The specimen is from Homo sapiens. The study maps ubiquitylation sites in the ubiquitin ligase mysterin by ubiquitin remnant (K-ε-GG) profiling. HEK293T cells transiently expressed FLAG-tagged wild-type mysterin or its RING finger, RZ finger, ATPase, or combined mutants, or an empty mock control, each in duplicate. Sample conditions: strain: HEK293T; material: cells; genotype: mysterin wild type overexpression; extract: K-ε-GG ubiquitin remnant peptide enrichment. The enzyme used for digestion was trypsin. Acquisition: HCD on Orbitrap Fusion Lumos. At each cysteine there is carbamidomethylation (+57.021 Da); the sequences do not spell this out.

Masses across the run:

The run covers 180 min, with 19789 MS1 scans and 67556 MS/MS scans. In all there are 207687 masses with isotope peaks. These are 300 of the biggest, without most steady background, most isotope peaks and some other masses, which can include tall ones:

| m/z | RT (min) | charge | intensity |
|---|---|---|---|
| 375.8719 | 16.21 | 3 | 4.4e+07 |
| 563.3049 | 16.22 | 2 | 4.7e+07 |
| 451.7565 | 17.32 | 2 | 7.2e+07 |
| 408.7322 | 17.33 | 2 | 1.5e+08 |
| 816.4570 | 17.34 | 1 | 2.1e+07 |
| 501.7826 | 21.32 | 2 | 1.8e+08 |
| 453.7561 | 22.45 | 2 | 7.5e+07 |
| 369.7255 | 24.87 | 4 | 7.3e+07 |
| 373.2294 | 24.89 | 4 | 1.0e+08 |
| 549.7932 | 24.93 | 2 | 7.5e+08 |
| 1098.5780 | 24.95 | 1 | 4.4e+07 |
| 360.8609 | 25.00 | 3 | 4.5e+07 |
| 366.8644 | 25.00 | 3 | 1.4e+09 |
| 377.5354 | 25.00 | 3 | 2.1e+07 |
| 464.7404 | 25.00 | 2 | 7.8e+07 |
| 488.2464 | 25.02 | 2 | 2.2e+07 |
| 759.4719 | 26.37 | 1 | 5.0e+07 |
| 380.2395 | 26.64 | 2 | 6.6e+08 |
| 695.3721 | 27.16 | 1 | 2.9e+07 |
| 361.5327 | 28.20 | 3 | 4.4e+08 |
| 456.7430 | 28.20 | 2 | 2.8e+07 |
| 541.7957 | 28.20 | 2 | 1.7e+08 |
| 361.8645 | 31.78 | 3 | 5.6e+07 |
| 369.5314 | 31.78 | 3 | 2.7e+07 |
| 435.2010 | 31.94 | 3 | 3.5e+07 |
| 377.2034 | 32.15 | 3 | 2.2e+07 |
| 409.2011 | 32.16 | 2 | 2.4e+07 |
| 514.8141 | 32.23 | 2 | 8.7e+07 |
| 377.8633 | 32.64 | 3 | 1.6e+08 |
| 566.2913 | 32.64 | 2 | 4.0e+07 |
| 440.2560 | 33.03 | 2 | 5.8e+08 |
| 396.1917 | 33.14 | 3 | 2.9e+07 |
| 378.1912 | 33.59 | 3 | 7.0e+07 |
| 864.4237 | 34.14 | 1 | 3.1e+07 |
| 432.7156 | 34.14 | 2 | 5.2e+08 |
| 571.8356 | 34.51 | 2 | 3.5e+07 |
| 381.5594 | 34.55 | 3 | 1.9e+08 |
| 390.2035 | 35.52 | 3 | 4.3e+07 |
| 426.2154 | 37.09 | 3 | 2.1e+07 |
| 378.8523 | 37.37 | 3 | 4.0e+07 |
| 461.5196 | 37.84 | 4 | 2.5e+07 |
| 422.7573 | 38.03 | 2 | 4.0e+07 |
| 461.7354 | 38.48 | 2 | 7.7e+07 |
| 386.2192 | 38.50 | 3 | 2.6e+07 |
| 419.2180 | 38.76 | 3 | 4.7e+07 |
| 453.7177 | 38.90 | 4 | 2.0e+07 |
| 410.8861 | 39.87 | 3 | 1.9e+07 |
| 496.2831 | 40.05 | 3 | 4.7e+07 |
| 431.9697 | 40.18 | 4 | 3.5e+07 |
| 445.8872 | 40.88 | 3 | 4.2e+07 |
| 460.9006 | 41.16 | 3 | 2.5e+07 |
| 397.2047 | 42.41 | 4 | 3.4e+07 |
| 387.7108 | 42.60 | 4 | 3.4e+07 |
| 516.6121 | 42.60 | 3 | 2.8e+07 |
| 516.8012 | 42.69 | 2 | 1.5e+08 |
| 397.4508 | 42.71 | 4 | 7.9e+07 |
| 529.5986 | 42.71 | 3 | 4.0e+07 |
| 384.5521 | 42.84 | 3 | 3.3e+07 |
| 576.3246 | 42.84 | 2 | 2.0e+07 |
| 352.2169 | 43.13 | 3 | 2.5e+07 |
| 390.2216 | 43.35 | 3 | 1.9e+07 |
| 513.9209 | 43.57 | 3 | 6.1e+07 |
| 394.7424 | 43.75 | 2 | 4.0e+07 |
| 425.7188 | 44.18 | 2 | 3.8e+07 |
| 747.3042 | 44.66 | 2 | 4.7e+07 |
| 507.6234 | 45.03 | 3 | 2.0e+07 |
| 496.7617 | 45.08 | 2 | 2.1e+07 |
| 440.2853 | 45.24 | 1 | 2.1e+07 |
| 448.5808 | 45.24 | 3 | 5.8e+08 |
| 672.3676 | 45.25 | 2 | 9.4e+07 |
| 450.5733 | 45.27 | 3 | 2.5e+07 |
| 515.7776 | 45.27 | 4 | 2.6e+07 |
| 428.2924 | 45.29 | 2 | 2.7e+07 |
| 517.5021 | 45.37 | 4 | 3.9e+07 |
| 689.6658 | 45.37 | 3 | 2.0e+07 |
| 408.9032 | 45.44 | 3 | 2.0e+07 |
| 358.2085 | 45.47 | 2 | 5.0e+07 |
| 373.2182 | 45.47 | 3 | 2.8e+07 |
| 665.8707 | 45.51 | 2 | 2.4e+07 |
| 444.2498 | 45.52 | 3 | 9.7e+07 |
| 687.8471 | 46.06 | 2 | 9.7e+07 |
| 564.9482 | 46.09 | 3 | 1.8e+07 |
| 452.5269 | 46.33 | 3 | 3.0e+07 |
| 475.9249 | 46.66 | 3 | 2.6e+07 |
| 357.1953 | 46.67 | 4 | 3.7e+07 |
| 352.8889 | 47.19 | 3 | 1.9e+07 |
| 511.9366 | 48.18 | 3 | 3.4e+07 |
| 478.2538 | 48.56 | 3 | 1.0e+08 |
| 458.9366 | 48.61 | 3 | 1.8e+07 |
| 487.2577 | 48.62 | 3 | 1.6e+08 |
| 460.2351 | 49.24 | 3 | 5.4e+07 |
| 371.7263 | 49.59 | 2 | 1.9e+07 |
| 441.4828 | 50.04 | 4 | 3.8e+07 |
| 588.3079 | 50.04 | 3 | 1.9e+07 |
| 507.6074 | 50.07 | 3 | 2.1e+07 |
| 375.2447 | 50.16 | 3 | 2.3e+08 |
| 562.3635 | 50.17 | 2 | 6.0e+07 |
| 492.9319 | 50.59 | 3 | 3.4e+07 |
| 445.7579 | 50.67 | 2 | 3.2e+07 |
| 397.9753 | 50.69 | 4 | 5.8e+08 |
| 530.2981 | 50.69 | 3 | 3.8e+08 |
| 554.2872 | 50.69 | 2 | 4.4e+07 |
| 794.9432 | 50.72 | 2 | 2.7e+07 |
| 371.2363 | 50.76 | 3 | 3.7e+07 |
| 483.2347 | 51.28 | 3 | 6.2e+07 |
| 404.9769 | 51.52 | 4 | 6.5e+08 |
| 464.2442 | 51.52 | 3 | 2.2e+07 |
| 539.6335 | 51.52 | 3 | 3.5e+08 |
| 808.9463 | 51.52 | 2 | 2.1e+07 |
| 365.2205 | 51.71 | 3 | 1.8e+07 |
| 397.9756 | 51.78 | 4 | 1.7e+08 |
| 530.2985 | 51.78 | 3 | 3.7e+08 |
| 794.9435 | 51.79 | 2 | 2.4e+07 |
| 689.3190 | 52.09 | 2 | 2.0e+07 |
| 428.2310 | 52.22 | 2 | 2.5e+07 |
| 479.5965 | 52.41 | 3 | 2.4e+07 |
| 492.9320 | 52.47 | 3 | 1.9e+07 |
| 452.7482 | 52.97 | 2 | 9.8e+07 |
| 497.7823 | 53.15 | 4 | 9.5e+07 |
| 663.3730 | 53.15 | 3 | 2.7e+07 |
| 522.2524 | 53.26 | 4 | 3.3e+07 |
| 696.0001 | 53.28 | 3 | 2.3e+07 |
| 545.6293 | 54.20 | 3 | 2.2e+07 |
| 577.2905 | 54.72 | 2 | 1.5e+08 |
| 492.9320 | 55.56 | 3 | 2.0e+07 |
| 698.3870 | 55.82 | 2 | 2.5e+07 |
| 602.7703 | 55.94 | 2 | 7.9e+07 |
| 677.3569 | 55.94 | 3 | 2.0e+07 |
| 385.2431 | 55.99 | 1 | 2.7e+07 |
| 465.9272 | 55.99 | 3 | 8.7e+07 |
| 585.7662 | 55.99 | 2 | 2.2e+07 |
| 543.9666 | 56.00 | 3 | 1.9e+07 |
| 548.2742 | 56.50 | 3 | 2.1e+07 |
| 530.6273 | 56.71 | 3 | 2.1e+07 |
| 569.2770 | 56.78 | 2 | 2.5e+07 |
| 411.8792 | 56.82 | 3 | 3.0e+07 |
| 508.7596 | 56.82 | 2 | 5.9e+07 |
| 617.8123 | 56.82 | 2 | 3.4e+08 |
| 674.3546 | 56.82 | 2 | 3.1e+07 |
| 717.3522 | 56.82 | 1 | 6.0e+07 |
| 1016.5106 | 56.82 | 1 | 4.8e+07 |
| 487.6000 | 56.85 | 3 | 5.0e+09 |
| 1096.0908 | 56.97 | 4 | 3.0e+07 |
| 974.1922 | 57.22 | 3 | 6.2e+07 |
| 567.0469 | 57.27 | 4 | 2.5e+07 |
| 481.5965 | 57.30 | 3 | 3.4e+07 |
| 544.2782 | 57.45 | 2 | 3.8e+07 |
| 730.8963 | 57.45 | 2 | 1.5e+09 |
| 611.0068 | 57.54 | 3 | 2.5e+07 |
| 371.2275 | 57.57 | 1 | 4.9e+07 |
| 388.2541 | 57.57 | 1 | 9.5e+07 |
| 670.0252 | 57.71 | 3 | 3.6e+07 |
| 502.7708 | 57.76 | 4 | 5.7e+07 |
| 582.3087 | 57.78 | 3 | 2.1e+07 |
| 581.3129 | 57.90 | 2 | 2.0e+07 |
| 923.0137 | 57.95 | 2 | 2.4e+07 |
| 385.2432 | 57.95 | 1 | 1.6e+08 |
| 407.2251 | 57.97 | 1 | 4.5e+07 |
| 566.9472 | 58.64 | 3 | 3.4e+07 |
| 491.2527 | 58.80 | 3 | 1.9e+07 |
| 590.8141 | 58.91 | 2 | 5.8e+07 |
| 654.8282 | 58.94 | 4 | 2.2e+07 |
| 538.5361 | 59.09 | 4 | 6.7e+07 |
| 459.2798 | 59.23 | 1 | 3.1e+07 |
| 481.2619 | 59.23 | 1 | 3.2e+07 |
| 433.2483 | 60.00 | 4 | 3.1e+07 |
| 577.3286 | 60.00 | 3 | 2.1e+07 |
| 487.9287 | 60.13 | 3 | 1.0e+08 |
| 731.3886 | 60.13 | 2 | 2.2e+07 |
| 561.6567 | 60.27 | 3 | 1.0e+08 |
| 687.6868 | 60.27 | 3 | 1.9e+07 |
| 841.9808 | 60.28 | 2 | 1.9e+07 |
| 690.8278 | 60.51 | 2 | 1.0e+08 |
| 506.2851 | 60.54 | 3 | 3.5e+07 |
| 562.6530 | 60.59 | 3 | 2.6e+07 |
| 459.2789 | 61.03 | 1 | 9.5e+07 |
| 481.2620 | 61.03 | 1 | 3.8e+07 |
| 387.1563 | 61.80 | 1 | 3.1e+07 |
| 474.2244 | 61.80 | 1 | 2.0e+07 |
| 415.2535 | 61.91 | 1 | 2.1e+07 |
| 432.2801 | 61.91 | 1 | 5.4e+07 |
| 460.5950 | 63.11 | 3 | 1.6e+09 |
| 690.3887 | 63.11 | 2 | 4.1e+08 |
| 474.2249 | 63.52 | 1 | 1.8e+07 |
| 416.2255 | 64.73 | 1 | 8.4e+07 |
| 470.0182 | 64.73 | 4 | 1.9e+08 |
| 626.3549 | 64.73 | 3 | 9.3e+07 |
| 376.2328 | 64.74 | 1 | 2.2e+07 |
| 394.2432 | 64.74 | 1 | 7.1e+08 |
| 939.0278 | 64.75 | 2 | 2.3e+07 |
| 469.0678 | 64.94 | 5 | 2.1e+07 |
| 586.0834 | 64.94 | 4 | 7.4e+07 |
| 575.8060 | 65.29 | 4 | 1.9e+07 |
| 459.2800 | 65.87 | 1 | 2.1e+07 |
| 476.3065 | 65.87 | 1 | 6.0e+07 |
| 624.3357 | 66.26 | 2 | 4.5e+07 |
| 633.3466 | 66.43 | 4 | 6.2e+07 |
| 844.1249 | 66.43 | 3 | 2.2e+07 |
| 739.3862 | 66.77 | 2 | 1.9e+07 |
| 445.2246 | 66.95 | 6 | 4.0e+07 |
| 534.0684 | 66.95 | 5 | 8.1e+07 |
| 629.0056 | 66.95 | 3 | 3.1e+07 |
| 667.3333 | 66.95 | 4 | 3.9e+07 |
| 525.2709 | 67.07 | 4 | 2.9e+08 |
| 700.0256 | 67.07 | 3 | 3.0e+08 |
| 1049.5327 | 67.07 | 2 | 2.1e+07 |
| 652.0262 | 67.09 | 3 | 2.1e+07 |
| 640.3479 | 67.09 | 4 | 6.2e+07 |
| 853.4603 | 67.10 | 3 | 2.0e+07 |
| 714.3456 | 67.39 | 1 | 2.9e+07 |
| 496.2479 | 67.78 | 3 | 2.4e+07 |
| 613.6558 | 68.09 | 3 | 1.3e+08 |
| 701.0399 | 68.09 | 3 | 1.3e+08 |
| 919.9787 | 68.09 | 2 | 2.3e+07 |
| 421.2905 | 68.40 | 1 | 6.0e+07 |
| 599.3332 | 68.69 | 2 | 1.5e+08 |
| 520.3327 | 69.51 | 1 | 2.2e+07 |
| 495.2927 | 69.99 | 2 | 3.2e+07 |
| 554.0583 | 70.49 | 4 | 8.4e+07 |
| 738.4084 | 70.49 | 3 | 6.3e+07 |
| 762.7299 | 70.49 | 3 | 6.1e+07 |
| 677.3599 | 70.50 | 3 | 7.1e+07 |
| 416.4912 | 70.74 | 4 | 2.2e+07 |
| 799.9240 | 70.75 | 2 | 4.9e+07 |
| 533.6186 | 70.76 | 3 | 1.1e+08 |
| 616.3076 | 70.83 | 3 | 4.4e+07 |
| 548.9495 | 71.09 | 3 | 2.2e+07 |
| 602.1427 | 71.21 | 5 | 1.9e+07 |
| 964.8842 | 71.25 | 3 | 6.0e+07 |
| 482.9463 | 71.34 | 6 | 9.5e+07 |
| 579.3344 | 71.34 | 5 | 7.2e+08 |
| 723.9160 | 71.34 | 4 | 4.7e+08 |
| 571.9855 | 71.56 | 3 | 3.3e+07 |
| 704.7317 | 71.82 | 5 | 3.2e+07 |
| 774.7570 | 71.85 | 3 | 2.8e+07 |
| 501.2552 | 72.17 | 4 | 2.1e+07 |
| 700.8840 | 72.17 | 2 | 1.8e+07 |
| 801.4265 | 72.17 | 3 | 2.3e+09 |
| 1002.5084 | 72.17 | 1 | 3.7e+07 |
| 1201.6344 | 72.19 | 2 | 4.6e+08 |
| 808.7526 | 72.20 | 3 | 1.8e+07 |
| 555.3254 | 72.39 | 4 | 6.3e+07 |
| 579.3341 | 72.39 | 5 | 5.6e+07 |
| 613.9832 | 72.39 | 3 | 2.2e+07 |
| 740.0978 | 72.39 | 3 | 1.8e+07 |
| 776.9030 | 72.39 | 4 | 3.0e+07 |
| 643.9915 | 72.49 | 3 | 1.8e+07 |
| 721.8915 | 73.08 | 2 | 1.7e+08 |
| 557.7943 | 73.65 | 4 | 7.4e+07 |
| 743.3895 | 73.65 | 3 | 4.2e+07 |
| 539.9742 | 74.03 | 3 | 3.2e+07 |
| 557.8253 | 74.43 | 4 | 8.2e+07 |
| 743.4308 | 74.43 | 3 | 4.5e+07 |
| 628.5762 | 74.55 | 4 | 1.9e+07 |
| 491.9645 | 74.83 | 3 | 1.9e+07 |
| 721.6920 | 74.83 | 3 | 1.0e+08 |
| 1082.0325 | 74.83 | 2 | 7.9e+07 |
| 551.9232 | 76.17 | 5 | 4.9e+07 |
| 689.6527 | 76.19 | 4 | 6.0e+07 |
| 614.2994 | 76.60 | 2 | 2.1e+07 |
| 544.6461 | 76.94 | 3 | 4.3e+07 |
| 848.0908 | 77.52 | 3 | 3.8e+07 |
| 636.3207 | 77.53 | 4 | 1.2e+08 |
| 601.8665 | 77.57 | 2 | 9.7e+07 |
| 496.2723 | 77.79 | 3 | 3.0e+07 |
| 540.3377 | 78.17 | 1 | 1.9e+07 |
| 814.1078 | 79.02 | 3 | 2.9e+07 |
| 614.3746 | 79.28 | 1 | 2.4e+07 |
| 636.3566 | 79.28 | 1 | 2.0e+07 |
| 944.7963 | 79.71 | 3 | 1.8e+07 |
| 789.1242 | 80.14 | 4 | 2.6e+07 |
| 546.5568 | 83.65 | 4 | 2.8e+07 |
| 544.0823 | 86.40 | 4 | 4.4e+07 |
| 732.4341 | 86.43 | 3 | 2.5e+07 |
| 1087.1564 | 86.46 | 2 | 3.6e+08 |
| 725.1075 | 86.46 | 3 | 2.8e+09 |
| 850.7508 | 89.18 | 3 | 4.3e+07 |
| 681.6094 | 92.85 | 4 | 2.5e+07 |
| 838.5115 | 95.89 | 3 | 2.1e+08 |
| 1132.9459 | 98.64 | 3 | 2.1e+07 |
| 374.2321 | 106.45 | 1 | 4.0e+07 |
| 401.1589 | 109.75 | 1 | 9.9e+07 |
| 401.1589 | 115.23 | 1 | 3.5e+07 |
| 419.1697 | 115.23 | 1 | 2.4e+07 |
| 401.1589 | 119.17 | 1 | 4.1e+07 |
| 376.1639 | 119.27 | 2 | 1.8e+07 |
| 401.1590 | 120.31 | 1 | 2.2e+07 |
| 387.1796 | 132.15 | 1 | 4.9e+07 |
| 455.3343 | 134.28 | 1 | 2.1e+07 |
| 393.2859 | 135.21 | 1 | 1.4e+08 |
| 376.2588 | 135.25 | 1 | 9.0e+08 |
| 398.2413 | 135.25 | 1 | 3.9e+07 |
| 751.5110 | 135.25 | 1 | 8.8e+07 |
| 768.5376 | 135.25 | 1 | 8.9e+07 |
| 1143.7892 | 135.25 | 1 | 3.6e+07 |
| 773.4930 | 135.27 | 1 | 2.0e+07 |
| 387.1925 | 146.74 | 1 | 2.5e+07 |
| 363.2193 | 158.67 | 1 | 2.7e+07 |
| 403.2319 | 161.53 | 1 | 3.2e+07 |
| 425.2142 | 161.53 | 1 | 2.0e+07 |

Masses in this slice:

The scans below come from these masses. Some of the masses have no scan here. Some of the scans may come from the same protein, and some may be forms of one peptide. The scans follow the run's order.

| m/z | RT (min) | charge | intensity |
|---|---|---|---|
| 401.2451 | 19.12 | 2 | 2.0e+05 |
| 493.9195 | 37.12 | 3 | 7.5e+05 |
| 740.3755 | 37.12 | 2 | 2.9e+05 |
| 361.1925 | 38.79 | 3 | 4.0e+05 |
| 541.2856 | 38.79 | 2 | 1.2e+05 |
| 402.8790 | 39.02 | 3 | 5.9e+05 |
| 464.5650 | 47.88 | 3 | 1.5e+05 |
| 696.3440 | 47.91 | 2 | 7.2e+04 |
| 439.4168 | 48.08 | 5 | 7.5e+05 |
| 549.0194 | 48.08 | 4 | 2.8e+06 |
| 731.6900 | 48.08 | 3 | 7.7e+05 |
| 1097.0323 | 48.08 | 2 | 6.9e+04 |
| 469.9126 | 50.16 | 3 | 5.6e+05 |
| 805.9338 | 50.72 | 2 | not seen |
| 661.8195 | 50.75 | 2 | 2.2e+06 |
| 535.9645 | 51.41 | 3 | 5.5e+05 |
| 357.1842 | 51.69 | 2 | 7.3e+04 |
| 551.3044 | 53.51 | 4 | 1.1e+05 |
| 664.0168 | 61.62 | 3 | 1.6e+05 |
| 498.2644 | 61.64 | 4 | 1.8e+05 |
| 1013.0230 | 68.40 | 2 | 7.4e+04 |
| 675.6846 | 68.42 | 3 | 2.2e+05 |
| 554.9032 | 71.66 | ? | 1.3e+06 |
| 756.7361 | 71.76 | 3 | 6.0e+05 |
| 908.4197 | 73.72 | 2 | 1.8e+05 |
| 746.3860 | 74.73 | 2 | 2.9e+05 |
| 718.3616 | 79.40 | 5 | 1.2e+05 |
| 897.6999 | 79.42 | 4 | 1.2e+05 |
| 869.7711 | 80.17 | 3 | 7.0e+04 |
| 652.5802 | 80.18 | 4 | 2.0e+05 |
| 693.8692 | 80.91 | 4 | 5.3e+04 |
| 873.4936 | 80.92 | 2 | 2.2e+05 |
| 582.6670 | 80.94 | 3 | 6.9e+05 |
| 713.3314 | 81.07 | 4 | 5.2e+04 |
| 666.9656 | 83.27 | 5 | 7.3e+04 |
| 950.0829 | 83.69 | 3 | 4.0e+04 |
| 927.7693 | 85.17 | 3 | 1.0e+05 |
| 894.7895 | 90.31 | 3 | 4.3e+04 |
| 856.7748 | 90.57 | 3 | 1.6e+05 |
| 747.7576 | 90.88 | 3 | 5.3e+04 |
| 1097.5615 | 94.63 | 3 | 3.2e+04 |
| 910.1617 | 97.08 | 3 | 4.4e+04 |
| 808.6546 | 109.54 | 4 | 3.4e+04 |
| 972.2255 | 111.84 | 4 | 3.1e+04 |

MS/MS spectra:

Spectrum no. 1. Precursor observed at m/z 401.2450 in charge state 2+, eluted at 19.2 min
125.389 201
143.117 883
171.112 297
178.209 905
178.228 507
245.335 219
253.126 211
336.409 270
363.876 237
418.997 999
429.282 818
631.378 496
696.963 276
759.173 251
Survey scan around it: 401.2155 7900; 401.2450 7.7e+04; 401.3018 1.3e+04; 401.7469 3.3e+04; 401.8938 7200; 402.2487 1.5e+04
Leading candidate: AVTTPGKK
Estimated probability: 60%
Source protein: Nucleolin (NCL, P19338), if the peptide is right
Matched peaks:
* 143.12 = a2+
* 171.11 = b2+
* 429.28 = y4+
* 631.38 = y6+

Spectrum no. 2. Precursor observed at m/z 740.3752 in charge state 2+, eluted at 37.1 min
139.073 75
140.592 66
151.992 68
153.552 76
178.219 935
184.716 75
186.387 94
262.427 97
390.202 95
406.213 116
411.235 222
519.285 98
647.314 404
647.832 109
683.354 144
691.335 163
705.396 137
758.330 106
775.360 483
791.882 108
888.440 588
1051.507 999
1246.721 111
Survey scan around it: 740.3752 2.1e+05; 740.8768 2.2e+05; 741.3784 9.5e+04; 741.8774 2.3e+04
Leading candidate: VSK[+114.0429]YIQEQNEK
Estimated probability: 99%
Source protein: Golgin subfamily A member 7 (GOLGA7, Q7Z5G4)
Matched peaks:
* 390.20 = y3+
* 411.24 = b3-H2O+
* 647.31 = y9++
* 705.40 = b5+
* 758.33 = y6-NH3+
* 775.36 = y6+
* 888.44 = y7+
* 1051.51 = y8+

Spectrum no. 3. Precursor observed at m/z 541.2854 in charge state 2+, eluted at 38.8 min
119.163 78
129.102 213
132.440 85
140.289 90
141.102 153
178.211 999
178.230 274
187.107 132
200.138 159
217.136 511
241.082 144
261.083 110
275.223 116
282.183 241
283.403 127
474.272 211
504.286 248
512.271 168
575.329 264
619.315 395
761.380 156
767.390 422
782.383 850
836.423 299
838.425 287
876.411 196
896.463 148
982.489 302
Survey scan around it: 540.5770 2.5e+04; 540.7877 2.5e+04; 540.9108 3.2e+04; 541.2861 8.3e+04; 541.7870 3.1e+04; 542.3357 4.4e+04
Leading candidate: VSIYDSK[+114.0429]R
Estimated probability: 99%
Source protein: Double-stranded RNA-specific adenosine deaminase (ADAR, P55265)
Matched peaks:
* 187.11 = b2+
* 282.18 = b3-H2O+
* 504.29 = y3+
* 619.32 = y4+
* 782.38 = y5+
* 982.49 = y7+

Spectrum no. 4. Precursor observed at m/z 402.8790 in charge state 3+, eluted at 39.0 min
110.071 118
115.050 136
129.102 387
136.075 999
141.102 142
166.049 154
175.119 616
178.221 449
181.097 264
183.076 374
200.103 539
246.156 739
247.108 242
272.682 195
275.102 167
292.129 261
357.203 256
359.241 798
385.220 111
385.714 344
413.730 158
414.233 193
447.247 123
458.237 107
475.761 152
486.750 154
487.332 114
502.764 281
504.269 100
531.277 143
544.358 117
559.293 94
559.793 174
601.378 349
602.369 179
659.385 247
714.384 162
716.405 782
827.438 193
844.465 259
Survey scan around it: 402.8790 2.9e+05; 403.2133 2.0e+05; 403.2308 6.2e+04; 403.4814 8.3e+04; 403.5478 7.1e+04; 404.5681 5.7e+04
Leading candidate: AQYQDK[+114.0429]LAR
Estimated probability: 99%
Source protein: ATPase family AAA domain-containing protein 3A (ATAD3A, Q9NVI7) (or a close relative)
Matched peaks:
* 136.08 = imm(Y)
* 175.12 = y1+
* 183.08 = b2-NH3+
* 200.10 = b2+
* 246.16 = y2+
* 292.13 = internal-QY
* 359.24 = y3+
* 413.73 = y6-H2O++
* 504.27 = y7++
* 559.29 = y8-H2O++
* 601.38 = y4+
* 716.41 = y5+
* 827.44 = y6-NH3+
* 844.47 = y6+

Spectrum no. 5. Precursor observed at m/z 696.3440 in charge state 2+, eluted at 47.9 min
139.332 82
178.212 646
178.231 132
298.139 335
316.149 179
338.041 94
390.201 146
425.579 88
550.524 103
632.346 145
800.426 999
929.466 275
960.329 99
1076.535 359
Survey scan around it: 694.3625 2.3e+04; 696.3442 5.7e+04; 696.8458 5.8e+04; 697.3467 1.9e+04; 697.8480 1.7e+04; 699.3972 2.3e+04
Leading candidate: DSIFEPAK[+114.0429]GGEK
Estimated probability: 90%
Source protein: Double-stranded RNA-specific adenosine deaminase (ADAR, P55265)
Matched peaks:
* 298.14 = b3-H2O+
* 316.15 = b3+
* 390.20 = y4+
* 800.43 = y7+
* 929.47 = y8+
* 1076.54 = y9+

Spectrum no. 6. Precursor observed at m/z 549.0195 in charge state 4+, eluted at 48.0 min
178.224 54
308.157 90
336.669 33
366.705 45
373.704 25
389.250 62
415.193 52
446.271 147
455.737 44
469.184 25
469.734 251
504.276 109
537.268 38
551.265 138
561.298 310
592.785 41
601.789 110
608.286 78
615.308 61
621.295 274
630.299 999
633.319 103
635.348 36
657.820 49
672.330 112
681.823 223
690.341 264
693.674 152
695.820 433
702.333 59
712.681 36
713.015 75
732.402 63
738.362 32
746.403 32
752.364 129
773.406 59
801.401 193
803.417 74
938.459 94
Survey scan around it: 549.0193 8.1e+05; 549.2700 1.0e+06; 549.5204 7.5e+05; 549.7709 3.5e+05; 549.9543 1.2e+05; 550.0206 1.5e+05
Leading candidate: RGQTCVVHYTGMLEDGK[+114.0429]K
Estimated probability: 90%
Alternatives: RGQTCVVHYTGMLEDGKK[+114.0429] (confidence 5%)
Source protein: Peptidyl-prolyl cis-trans isomerase FKBP1A (FKBP1A, P62942)
Matched peaks for the first candidate:
* 336.67 = y5-H2O++
* 389.25 = y2+
* 415.19 = internal-DGK[+114.0429]
* 446.27 = y3+
* 469.73 = b8++
* 551.27 = b9++
* 561.30 = y4+
* 592.79 = b10-H2O++
* 601.79 = b10++
* 621.30 = b11-H2O++
* 630.30 = b11++
* 672.33 = y5-H2O+
* 690.34 = y5+
* 695.82 = b12++
* 702.33 = b6+
* 752.36 = b13++
* 773.41 = a7+
* 801.40 = b7+
* 803.42 = y6+
* 938.46 = b8+

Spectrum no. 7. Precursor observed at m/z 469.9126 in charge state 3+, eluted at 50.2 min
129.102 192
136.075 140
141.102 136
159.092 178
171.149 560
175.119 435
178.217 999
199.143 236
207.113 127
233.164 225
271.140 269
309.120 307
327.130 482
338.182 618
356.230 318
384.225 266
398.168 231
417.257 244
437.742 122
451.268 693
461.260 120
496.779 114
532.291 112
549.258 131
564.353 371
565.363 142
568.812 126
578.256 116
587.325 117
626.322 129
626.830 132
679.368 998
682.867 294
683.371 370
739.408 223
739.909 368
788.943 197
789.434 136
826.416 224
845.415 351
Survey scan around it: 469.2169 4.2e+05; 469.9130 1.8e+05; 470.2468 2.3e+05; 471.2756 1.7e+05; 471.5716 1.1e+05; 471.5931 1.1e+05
Leading candidate: ESQAAK[+114.0429]DLLYR
Estimated probability: 99%
Source protein: Sorting nexin-6 (SNX6, Q9UNH7)
Matched peaks:
* 136.08 = imm(Y)
* 175.12 = y1+
* 271.14 = internal-QAA
* 327.13 = b3-H2O+
* 338.18 = y2+
* 398.17 = b4-H2O+
* 451.27 = y3+
* 461.26 = y6++
* 496.78 = y7++
* 532.29 = y8++
* 564.35 = y4+
* 587.33 = y9-H2O++
* 679.37 = y5+

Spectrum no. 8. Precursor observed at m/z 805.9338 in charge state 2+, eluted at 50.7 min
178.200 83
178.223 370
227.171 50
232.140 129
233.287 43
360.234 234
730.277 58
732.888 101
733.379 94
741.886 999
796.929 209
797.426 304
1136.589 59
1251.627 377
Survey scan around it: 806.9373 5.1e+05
Leading candidate: no confident match

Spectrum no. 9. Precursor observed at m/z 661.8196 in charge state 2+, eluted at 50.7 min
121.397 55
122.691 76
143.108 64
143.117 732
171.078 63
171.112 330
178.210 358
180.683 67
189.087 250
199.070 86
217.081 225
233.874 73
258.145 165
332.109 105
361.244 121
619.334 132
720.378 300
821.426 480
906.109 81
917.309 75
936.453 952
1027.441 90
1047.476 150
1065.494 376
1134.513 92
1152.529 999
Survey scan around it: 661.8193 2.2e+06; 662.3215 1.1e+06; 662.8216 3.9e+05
Leading candidate: GLSEDTTEETLK
Estimated probability: 99%
Source protein: Nucleolin (NCL, P19338)
Matched peaks:
* 143.12 = a2+
* 171.11 = b2+
* 189.09 = internal-SE-CO
* 199.07 = internal-SE-H2O
* 217.08 = internal-SE
* 258.15 = b3+
* 332.11 = internal-SED
* 361.24 = y3+
* 619.33 = y5+
* 720.38 = y6+
* 821.43 = y7+
* 936.45 = y8+
* 1047.48 = y9-H2O+
* 1065.49 = y9+
* 1134.51 = y10-H2O+
* 1152.53 = y10+

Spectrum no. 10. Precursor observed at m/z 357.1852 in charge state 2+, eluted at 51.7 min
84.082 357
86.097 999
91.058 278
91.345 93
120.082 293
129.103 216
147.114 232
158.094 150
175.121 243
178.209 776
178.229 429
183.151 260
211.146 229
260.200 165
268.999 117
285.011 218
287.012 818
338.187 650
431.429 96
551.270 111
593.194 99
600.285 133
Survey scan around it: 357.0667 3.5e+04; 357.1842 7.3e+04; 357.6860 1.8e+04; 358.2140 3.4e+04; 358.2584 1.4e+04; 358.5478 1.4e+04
Leading candidate: unknown

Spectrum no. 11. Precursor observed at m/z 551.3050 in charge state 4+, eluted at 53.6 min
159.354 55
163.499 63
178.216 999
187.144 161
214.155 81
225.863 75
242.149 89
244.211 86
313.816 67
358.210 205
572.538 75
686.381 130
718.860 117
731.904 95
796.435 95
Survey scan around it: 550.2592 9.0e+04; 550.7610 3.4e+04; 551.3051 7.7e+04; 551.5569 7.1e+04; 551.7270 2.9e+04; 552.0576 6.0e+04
Leading candidate: IQQLQEK[+114.0429]NLHAVVQTPGGK
Estimated probability: 90%
Source protein: Centrosomal protein of 135 kDa (CEP135, Q66GS9)
Matched peaks:
* 214.16 = a2+
* 242.15 = b2+
* 358.21 = y4+
* 686.38 = y7+
* 731.90 = y13++
* 796.44 = y14++

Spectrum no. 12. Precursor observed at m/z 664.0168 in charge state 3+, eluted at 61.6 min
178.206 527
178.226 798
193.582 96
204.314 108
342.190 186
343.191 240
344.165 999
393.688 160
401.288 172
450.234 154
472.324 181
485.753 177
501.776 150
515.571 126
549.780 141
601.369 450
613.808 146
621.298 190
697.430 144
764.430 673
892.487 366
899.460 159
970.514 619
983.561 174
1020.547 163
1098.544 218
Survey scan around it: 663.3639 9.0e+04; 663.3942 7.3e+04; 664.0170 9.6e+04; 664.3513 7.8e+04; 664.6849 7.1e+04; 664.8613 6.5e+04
Leading candidate: K[+114.0429]EREELAQQYEAILR
Estimated probability: 99%
Source protein: Synaptic vesicle glycoprotein 2A (SV2A, Q7L0J3)
Matched peaks:
* 393.69 = b5++
* 401.29 = y3+
* 450.23 = b6++
* 472.32 = y4+
* 485.75 = b7++
* 501.78 = y8-H2O++
* 549.78 = b8++
* 601.37 = y5+
* 613.81 = b9++
* 764.43 = y6+
* 892.49 = y7+
* 899.46 = b6+
* 1020.55 = y8+
* 1098.54 = b8+

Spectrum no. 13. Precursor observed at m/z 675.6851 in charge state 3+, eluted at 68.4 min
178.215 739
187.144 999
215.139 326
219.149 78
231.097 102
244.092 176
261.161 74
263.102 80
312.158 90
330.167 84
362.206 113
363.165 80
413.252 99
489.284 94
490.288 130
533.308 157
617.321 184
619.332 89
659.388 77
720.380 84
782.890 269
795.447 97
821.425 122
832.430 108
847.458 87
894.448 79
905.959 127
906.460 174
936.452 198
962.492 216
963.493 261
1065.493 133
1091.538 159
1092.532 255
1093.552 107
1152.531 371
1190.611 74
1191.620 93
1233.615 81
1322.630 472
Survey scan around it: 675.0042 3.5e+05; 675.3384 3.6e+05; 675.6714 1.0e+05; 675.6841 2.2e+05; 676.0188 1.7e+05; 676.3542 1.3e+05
Relative to scan 9, this peptide measures about 702.41 Da heavier. Shared peaks include scan 9's y5+, y6+, y7+, y8+, y9+ and y10+.
Leading candidate: TLFVK[+114.0429]GLSEDTTEETLK
Estimated probability: 99%
Source protein: Nucleolin (NCL, P19338)
Matched peaks:
* 187.14 = a2+
* 215.14 = b2+
* 231.10 = internal-TE
* 261.16 = internal-LF
* 312.16 = internal-LSE-H2O
* 330.17 = internal-LSE
* 362.21 = b3+
* 413.25 = internal-K[+114.0429]GL
* 489.28 = internal-FVK[+114.0429]
* 490.29 = y4+
* 619.33 = y5+
* 720.38 = y6+
* 782.89 = y13++
* 821.43 = y7+
* 832.43 = y14++
* 905.96 = y15++
* 906.46 = y15++ 13C
* 936.45 = y8+
* 962.49 = y16++
* 1065.49 = y9+
* 1152.53 = y10+
* 1322.63 = y12+

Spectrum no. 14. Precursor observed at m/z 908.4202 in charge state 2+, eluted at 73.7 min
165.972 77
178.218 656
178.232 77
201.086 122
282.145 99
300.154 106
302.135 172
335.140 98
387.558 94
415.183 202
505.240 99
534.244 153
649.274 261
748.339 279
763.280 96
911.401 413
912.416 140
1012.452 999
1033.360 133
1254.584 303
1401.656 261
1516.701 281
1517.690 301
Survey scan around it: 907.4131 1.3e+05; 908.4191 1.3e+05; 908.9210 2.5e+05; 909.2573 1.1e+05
Leading candidate: [+42.0106]-ASVDFK[+114.0429]TYVDQACR
Estimated probability: 99%
Source protein: NTF2-related export protein 1 (NXT1, Q9UKK6)
Matched peaks:
* 201.09 = b2+
* 282.15 = b3-H2O+
* 300.15 = b3+
* 302.14 = internal-SVD
* 415.18 = b4+
* 505.24 = internal-DFK[+114.0429]
* 534.24 = y4+
* 649.27 = y5+
* 748.34 = y6+
* 911.40 = y7+
* 1012.45 = y8+
* 1254.58 = y9+
* 1401.66 = y10+
* 1516.70 = y11+

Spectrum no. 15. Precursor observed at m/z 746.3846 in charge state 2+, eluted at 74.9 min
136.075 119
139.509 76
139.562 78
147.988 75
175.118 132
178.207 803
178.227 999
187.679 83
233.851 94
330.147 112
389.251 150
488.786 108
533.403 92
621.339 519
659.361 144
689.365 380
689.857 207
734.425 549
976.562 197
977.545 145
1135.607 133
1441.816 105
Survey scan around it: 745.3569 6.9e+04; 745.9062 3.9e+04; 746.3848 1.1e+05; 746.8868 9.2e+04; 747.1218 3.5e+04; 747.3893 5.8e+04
Leading candidate: [-17.0265]-QAFGEK[+114.0429]ITMTIR
Estimated probability: 99%
Source protein: Syntenin-1 (SDCBP, O00560)
Matched peaks:
* 175.12 = y1+
* 330.15 = b3+
* 389.25 = y3+
* 488.79 = y7++
* 621.34 = y5+
* 734.43 = y6+
* 976.56 = y7+

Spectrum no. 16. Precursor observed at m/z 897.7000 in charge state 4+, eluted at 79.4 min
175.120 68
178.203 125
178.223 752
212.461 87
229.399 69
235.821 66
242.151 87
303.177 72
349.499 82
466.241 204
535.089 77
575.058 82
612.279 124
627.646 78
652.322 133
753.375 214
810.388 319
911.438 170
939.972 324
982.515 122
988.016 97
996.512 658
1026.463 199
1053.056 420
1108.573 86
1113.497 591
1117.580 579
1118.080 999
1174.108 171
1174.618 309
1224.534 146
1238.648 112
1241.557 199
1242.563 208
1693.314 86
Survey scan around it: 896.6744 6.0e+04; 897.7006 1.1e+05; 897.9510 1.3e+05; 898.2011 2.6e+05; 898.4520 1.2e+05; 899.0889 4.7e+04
Leading candidate: VFSVTHIK[+114.0429]TIHQEDELIEIQSDTGTWYQR
Estimated probability: 99%
Source protein: Synaptic vesicle glycoprotein 2A (SV2A, Q7L0J3)
Matched peaks:
* 175.12 = y1+
* 242.15 = internal-IQ
* 303.18 = y2+
* 466.24 = y3+
* 612.28 = y10-H2O++
* 652.32 = y4+
* 753.38 = y5+
* 810.39 = y6+
* 911.44 = y7+
* 939.97 = b15++
* 996.51 = b16++
* 1026.46 = y8+
* 1053.06 = b17++
* 1108.57 = b18-H2O++
* 1113.50 = y9+
* 1117.58 = b18++
* 1118.08 = b18++ 13C
* 1174.11 = b19++
* 1174.62 = b19++ 13C
* 1224.53 = y10-NH3+
* 1241.56 = y10+
* 1242.56 = y10+ 13C

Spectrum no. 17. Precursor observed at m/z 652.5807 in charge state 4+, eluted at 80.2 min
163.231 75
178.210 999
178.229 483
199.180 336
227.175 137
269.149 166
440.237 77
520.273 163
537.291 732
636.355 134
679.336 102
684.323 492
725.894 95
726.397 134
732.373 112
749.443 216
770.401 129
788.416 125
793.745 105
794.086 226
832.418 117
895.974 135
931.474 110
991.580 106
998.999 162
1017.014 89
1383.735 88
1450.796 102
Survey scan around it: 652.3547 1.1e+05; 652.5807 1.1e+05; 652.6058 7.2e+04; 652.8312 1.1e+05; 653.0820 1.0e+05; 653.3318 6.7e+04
Leading candidate: LWDPVGYYYSDGSLK[+114.0429]IVPGHAR
Estimated probability: 90%
Source protein: Semaphorin-4C (SEMA4C, Q9C0C4)
Matched peaks:
* 269.15 = y5++
* 440.24 = y4+
* 537.29 = y5+
* 636.36 = y6+
* 725.89 = y13++
* 726.40 = y13++ 13C
* 749.44 = y7+
* 991.58 = y8+
* 999.00 = y17++

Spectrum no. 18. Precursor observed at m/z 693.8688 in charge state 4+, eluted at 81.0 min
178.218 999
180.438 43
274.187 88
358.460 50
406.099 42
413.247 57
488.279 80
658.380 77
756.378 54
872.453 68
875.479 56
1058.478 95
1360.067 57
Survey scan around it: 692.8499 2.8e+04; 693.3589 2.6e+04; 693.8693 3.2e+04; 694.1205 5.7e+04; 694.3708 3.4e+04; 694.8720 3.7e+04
Leading candidate: SAPELK[+114.0429]TGISDVFAK[+114.0429]NDLAVVDVR
Estimated probability: 25%
Source protein: Nucleolin (NCL, P19338), if the peptide is right
Matched peaks:
* 274.19 = y2+
* 488.28 = y4+
* 658.38 = y6+
* 872.45 = y15-H2O++

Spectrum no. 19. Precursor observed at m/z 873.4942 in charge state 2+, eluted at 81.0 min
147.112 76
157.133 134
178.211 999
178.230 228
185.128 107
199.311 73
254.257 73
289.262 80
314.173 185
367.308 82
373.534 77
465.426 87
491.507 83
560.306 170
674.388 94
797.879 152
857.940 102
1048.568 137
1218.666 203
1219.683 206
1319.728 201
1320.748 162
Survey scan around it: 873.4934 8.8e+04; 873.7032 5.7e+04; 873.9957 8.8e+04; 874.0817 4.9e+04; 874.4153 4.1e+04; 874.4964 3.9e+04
Leading candidate: ALELTGLK[+114.0429]VFGNEIK
Estimated probability: 99%
Source protein: Nucleolin (NCL, P19338)
Matched peaks:
* 147.11 = y1+
* 157.13 = a2+
* 185.13 = b2+
* 314.17 = b3+
* 560.31 = y5+
* 1048.57 = y8+
* 1218.67 = y10+
* 1319.73 = y11+

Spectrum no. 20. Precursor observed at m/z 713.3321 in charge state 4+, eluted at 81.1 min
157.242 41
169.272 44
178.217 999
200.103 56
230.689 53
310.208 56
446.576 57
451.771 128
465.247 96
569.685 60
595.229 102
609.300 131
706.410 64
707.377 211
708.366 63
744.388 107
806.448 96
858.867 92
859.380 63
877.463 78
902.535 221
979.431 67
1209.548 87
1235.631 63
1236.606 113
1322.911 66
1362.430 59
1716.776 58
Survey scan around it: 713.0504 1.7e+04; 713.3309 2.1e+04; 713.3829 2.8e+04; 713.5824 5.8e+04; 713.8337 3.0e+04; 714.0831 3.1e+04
Leading candidate: HVDLLEVAQETDGFSGSDLK[+114.0429]EMCR
Estimated probability: 90%
Source protein: Outer mitochondrial transmembrane helix translocase (ATAD1, Q8NBU5)
Matched peaks:
* 465.25 = b4+
* 595.23 = y4+
* 609.30 = b11-H2O++
* 707.38 = b6+
* 806.45 = b7+
* 858.87 = y14++
* 877.46 = b8+
* 1209.55 = y9+
* 1235.63 = b11+

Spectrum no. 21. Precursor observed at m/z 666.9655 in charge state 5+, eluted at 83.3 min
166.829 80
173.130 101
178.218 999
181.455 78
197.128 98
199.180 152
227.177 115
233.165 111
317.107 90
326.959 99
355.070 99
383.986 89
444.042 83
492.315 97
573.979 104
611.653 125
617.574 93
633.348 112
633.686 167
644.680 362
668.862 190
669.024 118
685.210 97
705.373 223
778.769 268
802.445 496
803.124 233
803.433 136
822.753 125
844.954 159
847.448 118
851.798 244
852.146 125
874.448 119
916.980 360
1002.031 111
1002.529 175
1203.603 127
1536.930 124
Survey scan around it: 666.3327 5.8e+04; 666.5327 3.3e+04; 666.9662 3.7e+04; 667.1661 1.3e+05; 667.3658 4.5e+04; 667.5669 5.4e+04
Leading candidate: LISLLTAPVYEQAVDGGPGLHK[+114.0429]QVFHSLAR
Estimated probability: 60%
Source protein: Cullin-associated NEDD8-dissociated protein 2 (CAND2, O75155), if the peptide is right
Matched peaks:
* 199.18 = a2+
* 227.18 = b2+
* 611.65 = y16+++
* 644.68 = y17+++
* 668.86 = y10++
* 802.45 = y13++
* 916.98 = y16++
* 1002.03 = y18++
* 1002.53 = y18++ 13C
* 1203.60 = y21-NH3++

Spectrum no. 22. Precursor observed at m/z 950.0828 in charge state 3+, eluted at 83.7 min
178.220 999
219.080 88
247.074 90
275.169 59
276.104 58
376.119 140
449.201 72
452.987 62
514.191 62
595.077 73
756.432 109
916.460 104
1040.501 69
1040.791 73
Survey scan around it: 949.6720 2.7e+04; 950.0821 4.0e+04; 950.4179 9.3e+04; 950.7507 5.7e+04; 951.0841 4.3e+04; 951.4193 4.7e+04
Leading candidate: DMEYFFGENWEEQVQCPK[+114.0429]AAQK
Estimated probability: 60%
Source protein: Heme oxygenase 2 (HMOX2, P30519), if the peptide is right
Matched peaks:
* 219.08 = a2+
* 247.07 = b2+
* 275.17 = y2+
* 376.12 = b3+
* 756.43 = y6+
* 916.46 = y7+

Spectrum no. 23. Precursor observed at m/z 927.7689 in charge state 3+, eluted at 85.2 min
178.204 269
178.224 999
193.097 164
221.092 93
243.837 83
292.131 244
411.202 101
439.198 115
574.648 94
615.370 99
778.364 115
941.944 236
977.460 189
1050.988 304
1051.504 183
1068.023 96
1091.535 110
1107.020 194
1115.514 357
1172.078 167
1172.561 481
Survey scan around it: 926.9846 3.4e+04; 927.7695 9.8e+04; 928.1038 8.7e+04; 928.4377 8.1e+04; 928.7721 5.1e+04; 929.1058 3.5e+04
Leading candidate: GYAFIEFASFEDAK[+114.0429]EALNSCNKR
Estimated probability: 80%
Alternatives: GYAFIEFASFEDAKEALNSCNK[+114.0429]R (confidence 10%)
Source protein: Nucleolin (NCL, P19338)
Matched peaks for the first candidate:
* 193.10 = a2+
* 221.09 = b2+
* 292.13 = b3+
* 411.20 = a4+
* 439.20 = b4+
* 778.36 = y6+
* 941.94 = y15++
* 977.46 = y16++
* 1050.99 = y17++
* 1091.54 = y9+
* 1107.02 = y18-NH3++
* 1115.51 = y18++

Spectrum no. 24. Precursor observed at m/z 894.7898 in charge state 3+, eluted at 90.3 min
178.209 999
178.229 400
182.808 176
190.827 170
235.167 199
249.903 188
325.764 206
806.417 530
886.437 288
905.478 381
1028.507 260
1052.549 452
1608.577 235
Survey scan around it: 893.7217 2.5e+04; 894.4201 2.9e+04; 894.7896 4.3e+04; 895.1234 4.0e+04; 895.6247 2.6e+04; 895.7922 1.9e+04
Leading candidate: QK[+114.0429]VEGTEPTTAFNLFVGNLNFNK
Estimated probability: 60%
Source protein: Nucleolin (NCL, P19338), if the peptide is right
Matched peaks:
* 806.42 = y7+
* 886.44 = b7+
* 905.48 = y8+
* 1052.55 = y9+

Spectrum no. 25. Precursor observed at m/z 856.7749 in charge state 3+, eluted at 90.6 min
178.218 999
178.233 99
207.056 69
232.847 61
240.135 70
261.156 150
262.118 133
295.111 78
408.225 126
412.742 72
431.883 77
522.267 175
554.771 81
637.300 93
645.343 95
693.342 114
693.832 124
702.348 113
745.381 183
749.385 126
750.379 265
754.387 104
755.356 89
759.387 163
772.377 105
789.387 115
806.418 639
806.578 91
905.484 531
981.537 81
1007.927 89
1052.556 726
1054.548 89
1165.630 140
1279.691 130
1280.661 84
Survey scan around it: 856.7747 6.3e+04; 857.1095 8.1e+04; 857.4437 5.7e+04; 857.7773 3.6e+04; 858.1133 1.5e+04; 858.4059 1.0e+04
Leading candidate: QKVEGTEPTTAFNLFVGNLNFNK
Estimated probability: 90%
Source protein: Nucleolin (NCL, P19338)
Matched peaks:
* 240.14 = b2-NH3+
* 261.16 = y2+
* 262.12 = internal-FN
* 408.23 = y3+
* 522.27 = y4+
* 693.34 = b13-H2O++
* 693.83 = b13-NH3++
* 702.35 = b13++
* 749.39 = y6+
* 750.38 = b14-NH3++
* 754.39 = b7-H2O+
* 755.36 = b7-NH3+
* 772.38 = b7+
* 789.39 = y7-NH3+
* 806.42 = y7+
* 905.48 = y8+
* 1052.56 = y9+
* 1165.63 = y10+
* 1279.69 = y11+

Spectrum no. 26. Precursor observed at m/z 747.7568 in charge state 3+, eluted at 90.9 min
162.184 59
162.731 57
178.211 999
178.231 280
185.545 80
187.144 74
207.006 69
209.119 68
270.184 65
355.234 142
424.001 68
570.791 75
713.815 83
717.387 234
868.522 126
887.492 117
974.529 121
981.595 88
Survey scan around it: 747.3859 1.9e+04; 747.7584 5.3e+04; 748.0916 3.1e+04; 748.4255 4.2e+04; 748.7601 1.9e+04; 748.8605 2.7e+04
Leading candidate: SVK[+114.0429]GLVAVITGGASGLGLATAER
Estimated probability: 60%
Source protein: 3-hydroxyacyl-CoA dehydrogenase type-2 (HSD17B10, Q99714), if the peptide is right
Matched peaks:
* 355.23 = internal-LGLA
* 717.39 = y7+
* 868.52 = b8+
* 887.49 = y9+
* 974.53 = y10+

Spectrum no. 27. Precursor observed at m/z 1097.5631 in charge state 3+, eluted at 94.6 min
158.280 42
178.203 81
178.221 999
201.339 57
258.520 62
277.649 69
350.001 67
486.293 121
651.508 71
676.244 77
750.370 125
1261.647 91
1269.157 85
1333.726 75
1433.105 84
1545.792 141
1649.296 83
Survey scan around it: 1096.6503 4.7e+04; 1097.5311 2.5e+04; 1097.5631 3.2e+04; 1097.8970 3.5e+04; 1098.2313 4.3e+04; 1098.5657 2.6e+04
Leading candidate: [-17.0265]-QKVEGTEPTTAFNLFVGNLNFNK[+114.0429]SAPELK
Estimated probability: 60%
Source protein: Nucleolin (NCL, P19338), if the peptide is right
Matched peaks:
* 486.29 = y4+
* 750.37 = b14++
* 1261.65 = y10+
* 1545.79 = y13+

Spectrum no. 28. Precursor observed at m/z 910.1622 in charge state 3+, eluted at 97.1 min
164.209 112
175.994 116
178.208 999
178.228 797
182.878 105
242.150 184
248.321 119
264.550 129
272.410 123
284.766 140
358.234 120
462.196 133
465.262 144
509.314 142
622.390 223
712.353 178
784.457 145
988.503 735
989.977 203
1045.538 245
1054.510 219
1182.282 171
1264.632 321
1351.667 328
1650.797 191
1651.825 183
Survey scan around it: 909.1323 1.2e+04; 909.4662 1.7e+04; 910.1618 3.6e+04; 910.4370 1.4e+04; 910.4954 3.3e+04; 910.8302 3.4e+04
Leading candidate: AVAALLTIPEVGK[+114.0429]SPIMADFSSQIR
Estimated probability: 90%
Source protein: Cullin-associated NEDD8-dissociated protein 2 (CAND2, O75155)
Matched peaks:
* 242.15 = b3+
* 622.39 = b7-H2O+
* 988.50 = y17++
* 1054.51 = y9+
* 1264.63 = y11+
* 1351.67 = y12+
* 1650.80 = y14+

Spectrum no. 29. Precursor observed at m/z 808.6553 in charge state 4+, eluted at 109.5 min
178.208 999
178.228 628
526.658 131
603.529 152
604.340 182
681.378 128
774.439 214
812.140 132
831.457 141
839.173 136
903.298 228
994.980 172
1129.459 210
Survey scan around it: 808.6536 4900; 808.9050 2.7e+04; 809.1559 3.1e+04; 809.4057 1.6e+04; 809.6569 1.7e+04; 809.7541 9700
Leading candidate: NHECCMAILLSQIVFIEEQAAGIGK[+114.0429]SAK
Estimated probability: 55%
Source protein: Vacuolar protein-sorting-associated protein 36 (VPS36, Q86VN1), if the peptide is right
Matched peaks:
* 604.34 = y5+
* 774.44 = y7+
* 831.46 = y15++
* 903.30 = b7+
* 1129.46 = b9+

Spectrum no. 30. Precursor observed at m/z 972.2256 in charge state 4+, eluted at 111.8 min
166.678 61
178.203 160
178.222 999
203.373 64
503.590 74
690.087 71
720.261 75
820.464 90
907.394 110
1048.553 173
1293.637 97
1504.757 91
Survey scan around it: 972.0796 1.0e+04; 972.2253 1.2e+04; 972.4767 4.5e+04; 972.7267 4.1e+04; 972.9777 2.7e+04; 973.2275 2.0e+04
Leading candidate: LPYNTSDDPWLTAYNFLQK[+114.0429]NDLNPMFLDQVAK
Estimated probability: 60%
Source protein: Phospholipase A-2-activating protein (PLAA, Q9Y263), if the peptide is right
Matched peaks:
* 820.46 = y7+
* 1048.55 = y9+
* 1504.76 = y13+

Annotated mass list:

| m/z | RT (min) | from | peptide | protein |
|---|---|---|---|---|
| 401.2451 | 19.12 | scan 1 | AVTTPGKK (uncertain) | NCL, if the peptide is right |
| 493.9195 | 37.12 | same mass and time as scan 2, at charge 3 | VSK[+114.0429]YIQEQNEK | GOLGA7 |
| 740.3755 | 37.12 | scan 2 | VSK[+114.0429]YIQEQNEK | GOLGA7 |
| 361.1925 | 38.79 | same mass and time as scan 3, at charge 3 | VSIYDSK[+114.0429]R | ADAR |
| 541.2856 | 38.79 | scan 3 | VSIYDSK[+114.0429]R | ADAR |
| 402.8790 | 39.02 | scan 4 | AQYQDK[+114.0429]LAR | ATAD3A (or a close relative) |
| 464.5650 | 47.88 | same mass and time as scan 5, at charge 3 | DSIFEPAK[+114.0429]GGEK | ADAR |
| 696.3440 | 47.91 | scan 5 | DSIFEPAK[+114.0429]GGEK | ADAR |
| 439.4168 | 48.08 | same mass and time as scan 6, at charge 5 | RGQTCVVHYTGMLEDGK[+114.0429]K (site uncertain) | FKBP1A |
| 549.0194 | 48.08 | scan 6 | RGQTCVVHYTGMLEDGK[+114.0429]K (site uncertain) | FKBP1A |
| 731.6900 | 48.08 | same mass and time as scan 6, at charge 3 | RGQTCVVHYTGMLEDGK[+114.0429]K (site uncertain) | FKBP1A |
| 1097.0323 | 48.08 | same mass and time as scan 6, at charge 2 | RGQTCVVHYTGMLEDGK[+114.0429]K (site uncertain) | FKBP1A |
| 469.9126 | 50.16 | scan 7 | ESQAAK[+114.0429]DLLYR | SNX6 |
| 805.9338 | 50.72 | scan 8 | not assigned | - |
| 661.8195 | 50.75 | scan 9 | GLSEDTTEETLK | NCL |
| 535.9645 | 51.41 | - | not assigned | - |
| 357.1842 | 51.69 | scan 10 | not assigned | - |
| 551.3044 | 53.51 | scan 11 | IQQLQEK[+114.0429]NLHAVVQTPGGK | CEP135 |
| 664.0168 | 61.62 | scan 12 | K[+114.0429]EREELAQQYEAILR | SV2A |
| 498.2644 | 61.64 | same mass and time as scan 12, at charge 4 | K[+114.0429]EREELAQQYEAILR | SV2A |
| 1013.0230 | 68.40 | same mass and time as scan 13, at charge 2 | TLFVK[+114.0429]GLSEDTTEETLK | NCL |
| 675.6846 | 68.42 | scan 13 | TLFVK[+114.0429]GLSEDTTEETLK | NCL |
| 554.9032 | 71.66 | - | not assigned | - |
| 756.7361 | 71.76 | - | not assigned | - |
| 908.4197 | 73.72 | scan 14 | [+42.0106]-ASVDFK[+114.0429]TYVDQACR | NXT1 |
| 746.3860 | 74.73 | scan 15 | [-17.0265]-QAFGEK[+114.0429]ITMTIR | SDCBP |
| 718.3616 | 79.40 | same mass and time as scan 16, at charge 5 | VFSVTHIK[+114.0429]TIHQEDELIEIQSDTGTWYQR | SV2A |
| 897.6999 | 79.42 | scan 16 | VFSVTHIK[+114.0429]TIHQEDELIEIQSDTGTWYQR | SV2A |
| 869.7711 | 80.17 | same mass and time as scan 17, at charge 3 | LWDPVGYYYSDGSLK[+114.0429]IVPGHAR | SEMA4C |
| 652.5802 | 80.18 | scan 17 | LWDPVGYYYSDGSLK[+114.0429]IVPGHAR | SEMA4C |
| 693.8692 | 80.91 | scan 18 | SAPELK[+114.0429]TGISDVFAK[+114.0429]NDLAVVDVR (only a guess) | NCL, if the peptide is right |
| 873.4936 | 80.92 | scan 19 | ALELTGLK[+114.0429]VFGNEIK | NCL |
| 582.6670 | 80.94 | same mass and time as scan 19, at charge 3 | ALELTGLK[+114.0429]VFGNEIK | NCL |
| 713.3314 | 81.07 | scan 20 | HVDLLEVAQETDGFSGSDLK[+114.0429]EMCR | ATAD1 |
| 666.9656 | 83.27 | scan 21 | LISLLTAPVYEQAVDGGPGLHK[+114.0429]QVFHSLAR (uncertain) | CAND2, if the peptide is right |
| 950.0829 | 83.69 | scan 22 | DMEYFFGENWEEQVQCPK[+114.0429]AAQK (uncertain) | HMOX2, if the peptide is right |
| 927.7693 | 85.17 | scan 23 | GYAFIEFASFEDAK[+114.0429]EALNSCNKR (site uncertain) | NCL |
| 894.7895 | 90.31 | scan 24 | QK[+114.0429]VEGTEPTTAFNLFVGNLNFNK (uncertain) | NCL, if the peptide is right |
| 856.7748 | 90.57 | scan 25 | QKVEGTEPTTAFNLFVGNLNFNK | NCL |
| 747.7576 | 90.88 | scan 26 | SVK[+114.0429]GLVAVITGGASGLGLATAER (uncertain) | HSD17B10, if the peptide is right |
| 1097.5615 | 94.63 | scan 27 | [-17.0265]-QKVEGTEPTTAFNLFVGNLNFNK[+114.0429]SAPELK (uncertain) | NCL, if the peptide is right |
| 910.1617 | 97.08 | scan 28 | AVAALLTIPEVGK[+114.0429]SPIMADFSSQIR | CAND2 |
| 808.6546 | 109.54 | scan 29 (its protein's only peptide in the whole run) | NHECCMAILLSQIVFIEEQAAGIGK[+114.0429]SAK (uncertain) | VPS36, if the peptide is right (rests on one peptide) |
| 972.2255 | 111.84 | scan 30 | LPYNTSDDPWLTAYNFLQK[+114.0429]NDLNPMFLDQVAK (uncertain) | PLAA, if the peptide is right |

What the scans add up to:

- Scans 3 and 5: 2 peptides of Double-stranded RNA-specific adenosine deaminase (ADAR, P55265). These scans cover residues 937-948 and 1109-1116 of its 1226 residues.
- Scans 9, 13, 19, 23 and 25: 5 peptides of Nucleolin (NCL, P19338). These scans cover residues 296-318, 363-377, 524-546 and 573-589 of its 710 residues. Scans 1, 18, 24 and 27 may belong here too.
- Scans 12 and 16: 2 peptides of Synaptic vesicle glycoprotein 2A (SV2A, Q7L0J3). These scans cover residues 143-157 and 391-419 of its 742 residues.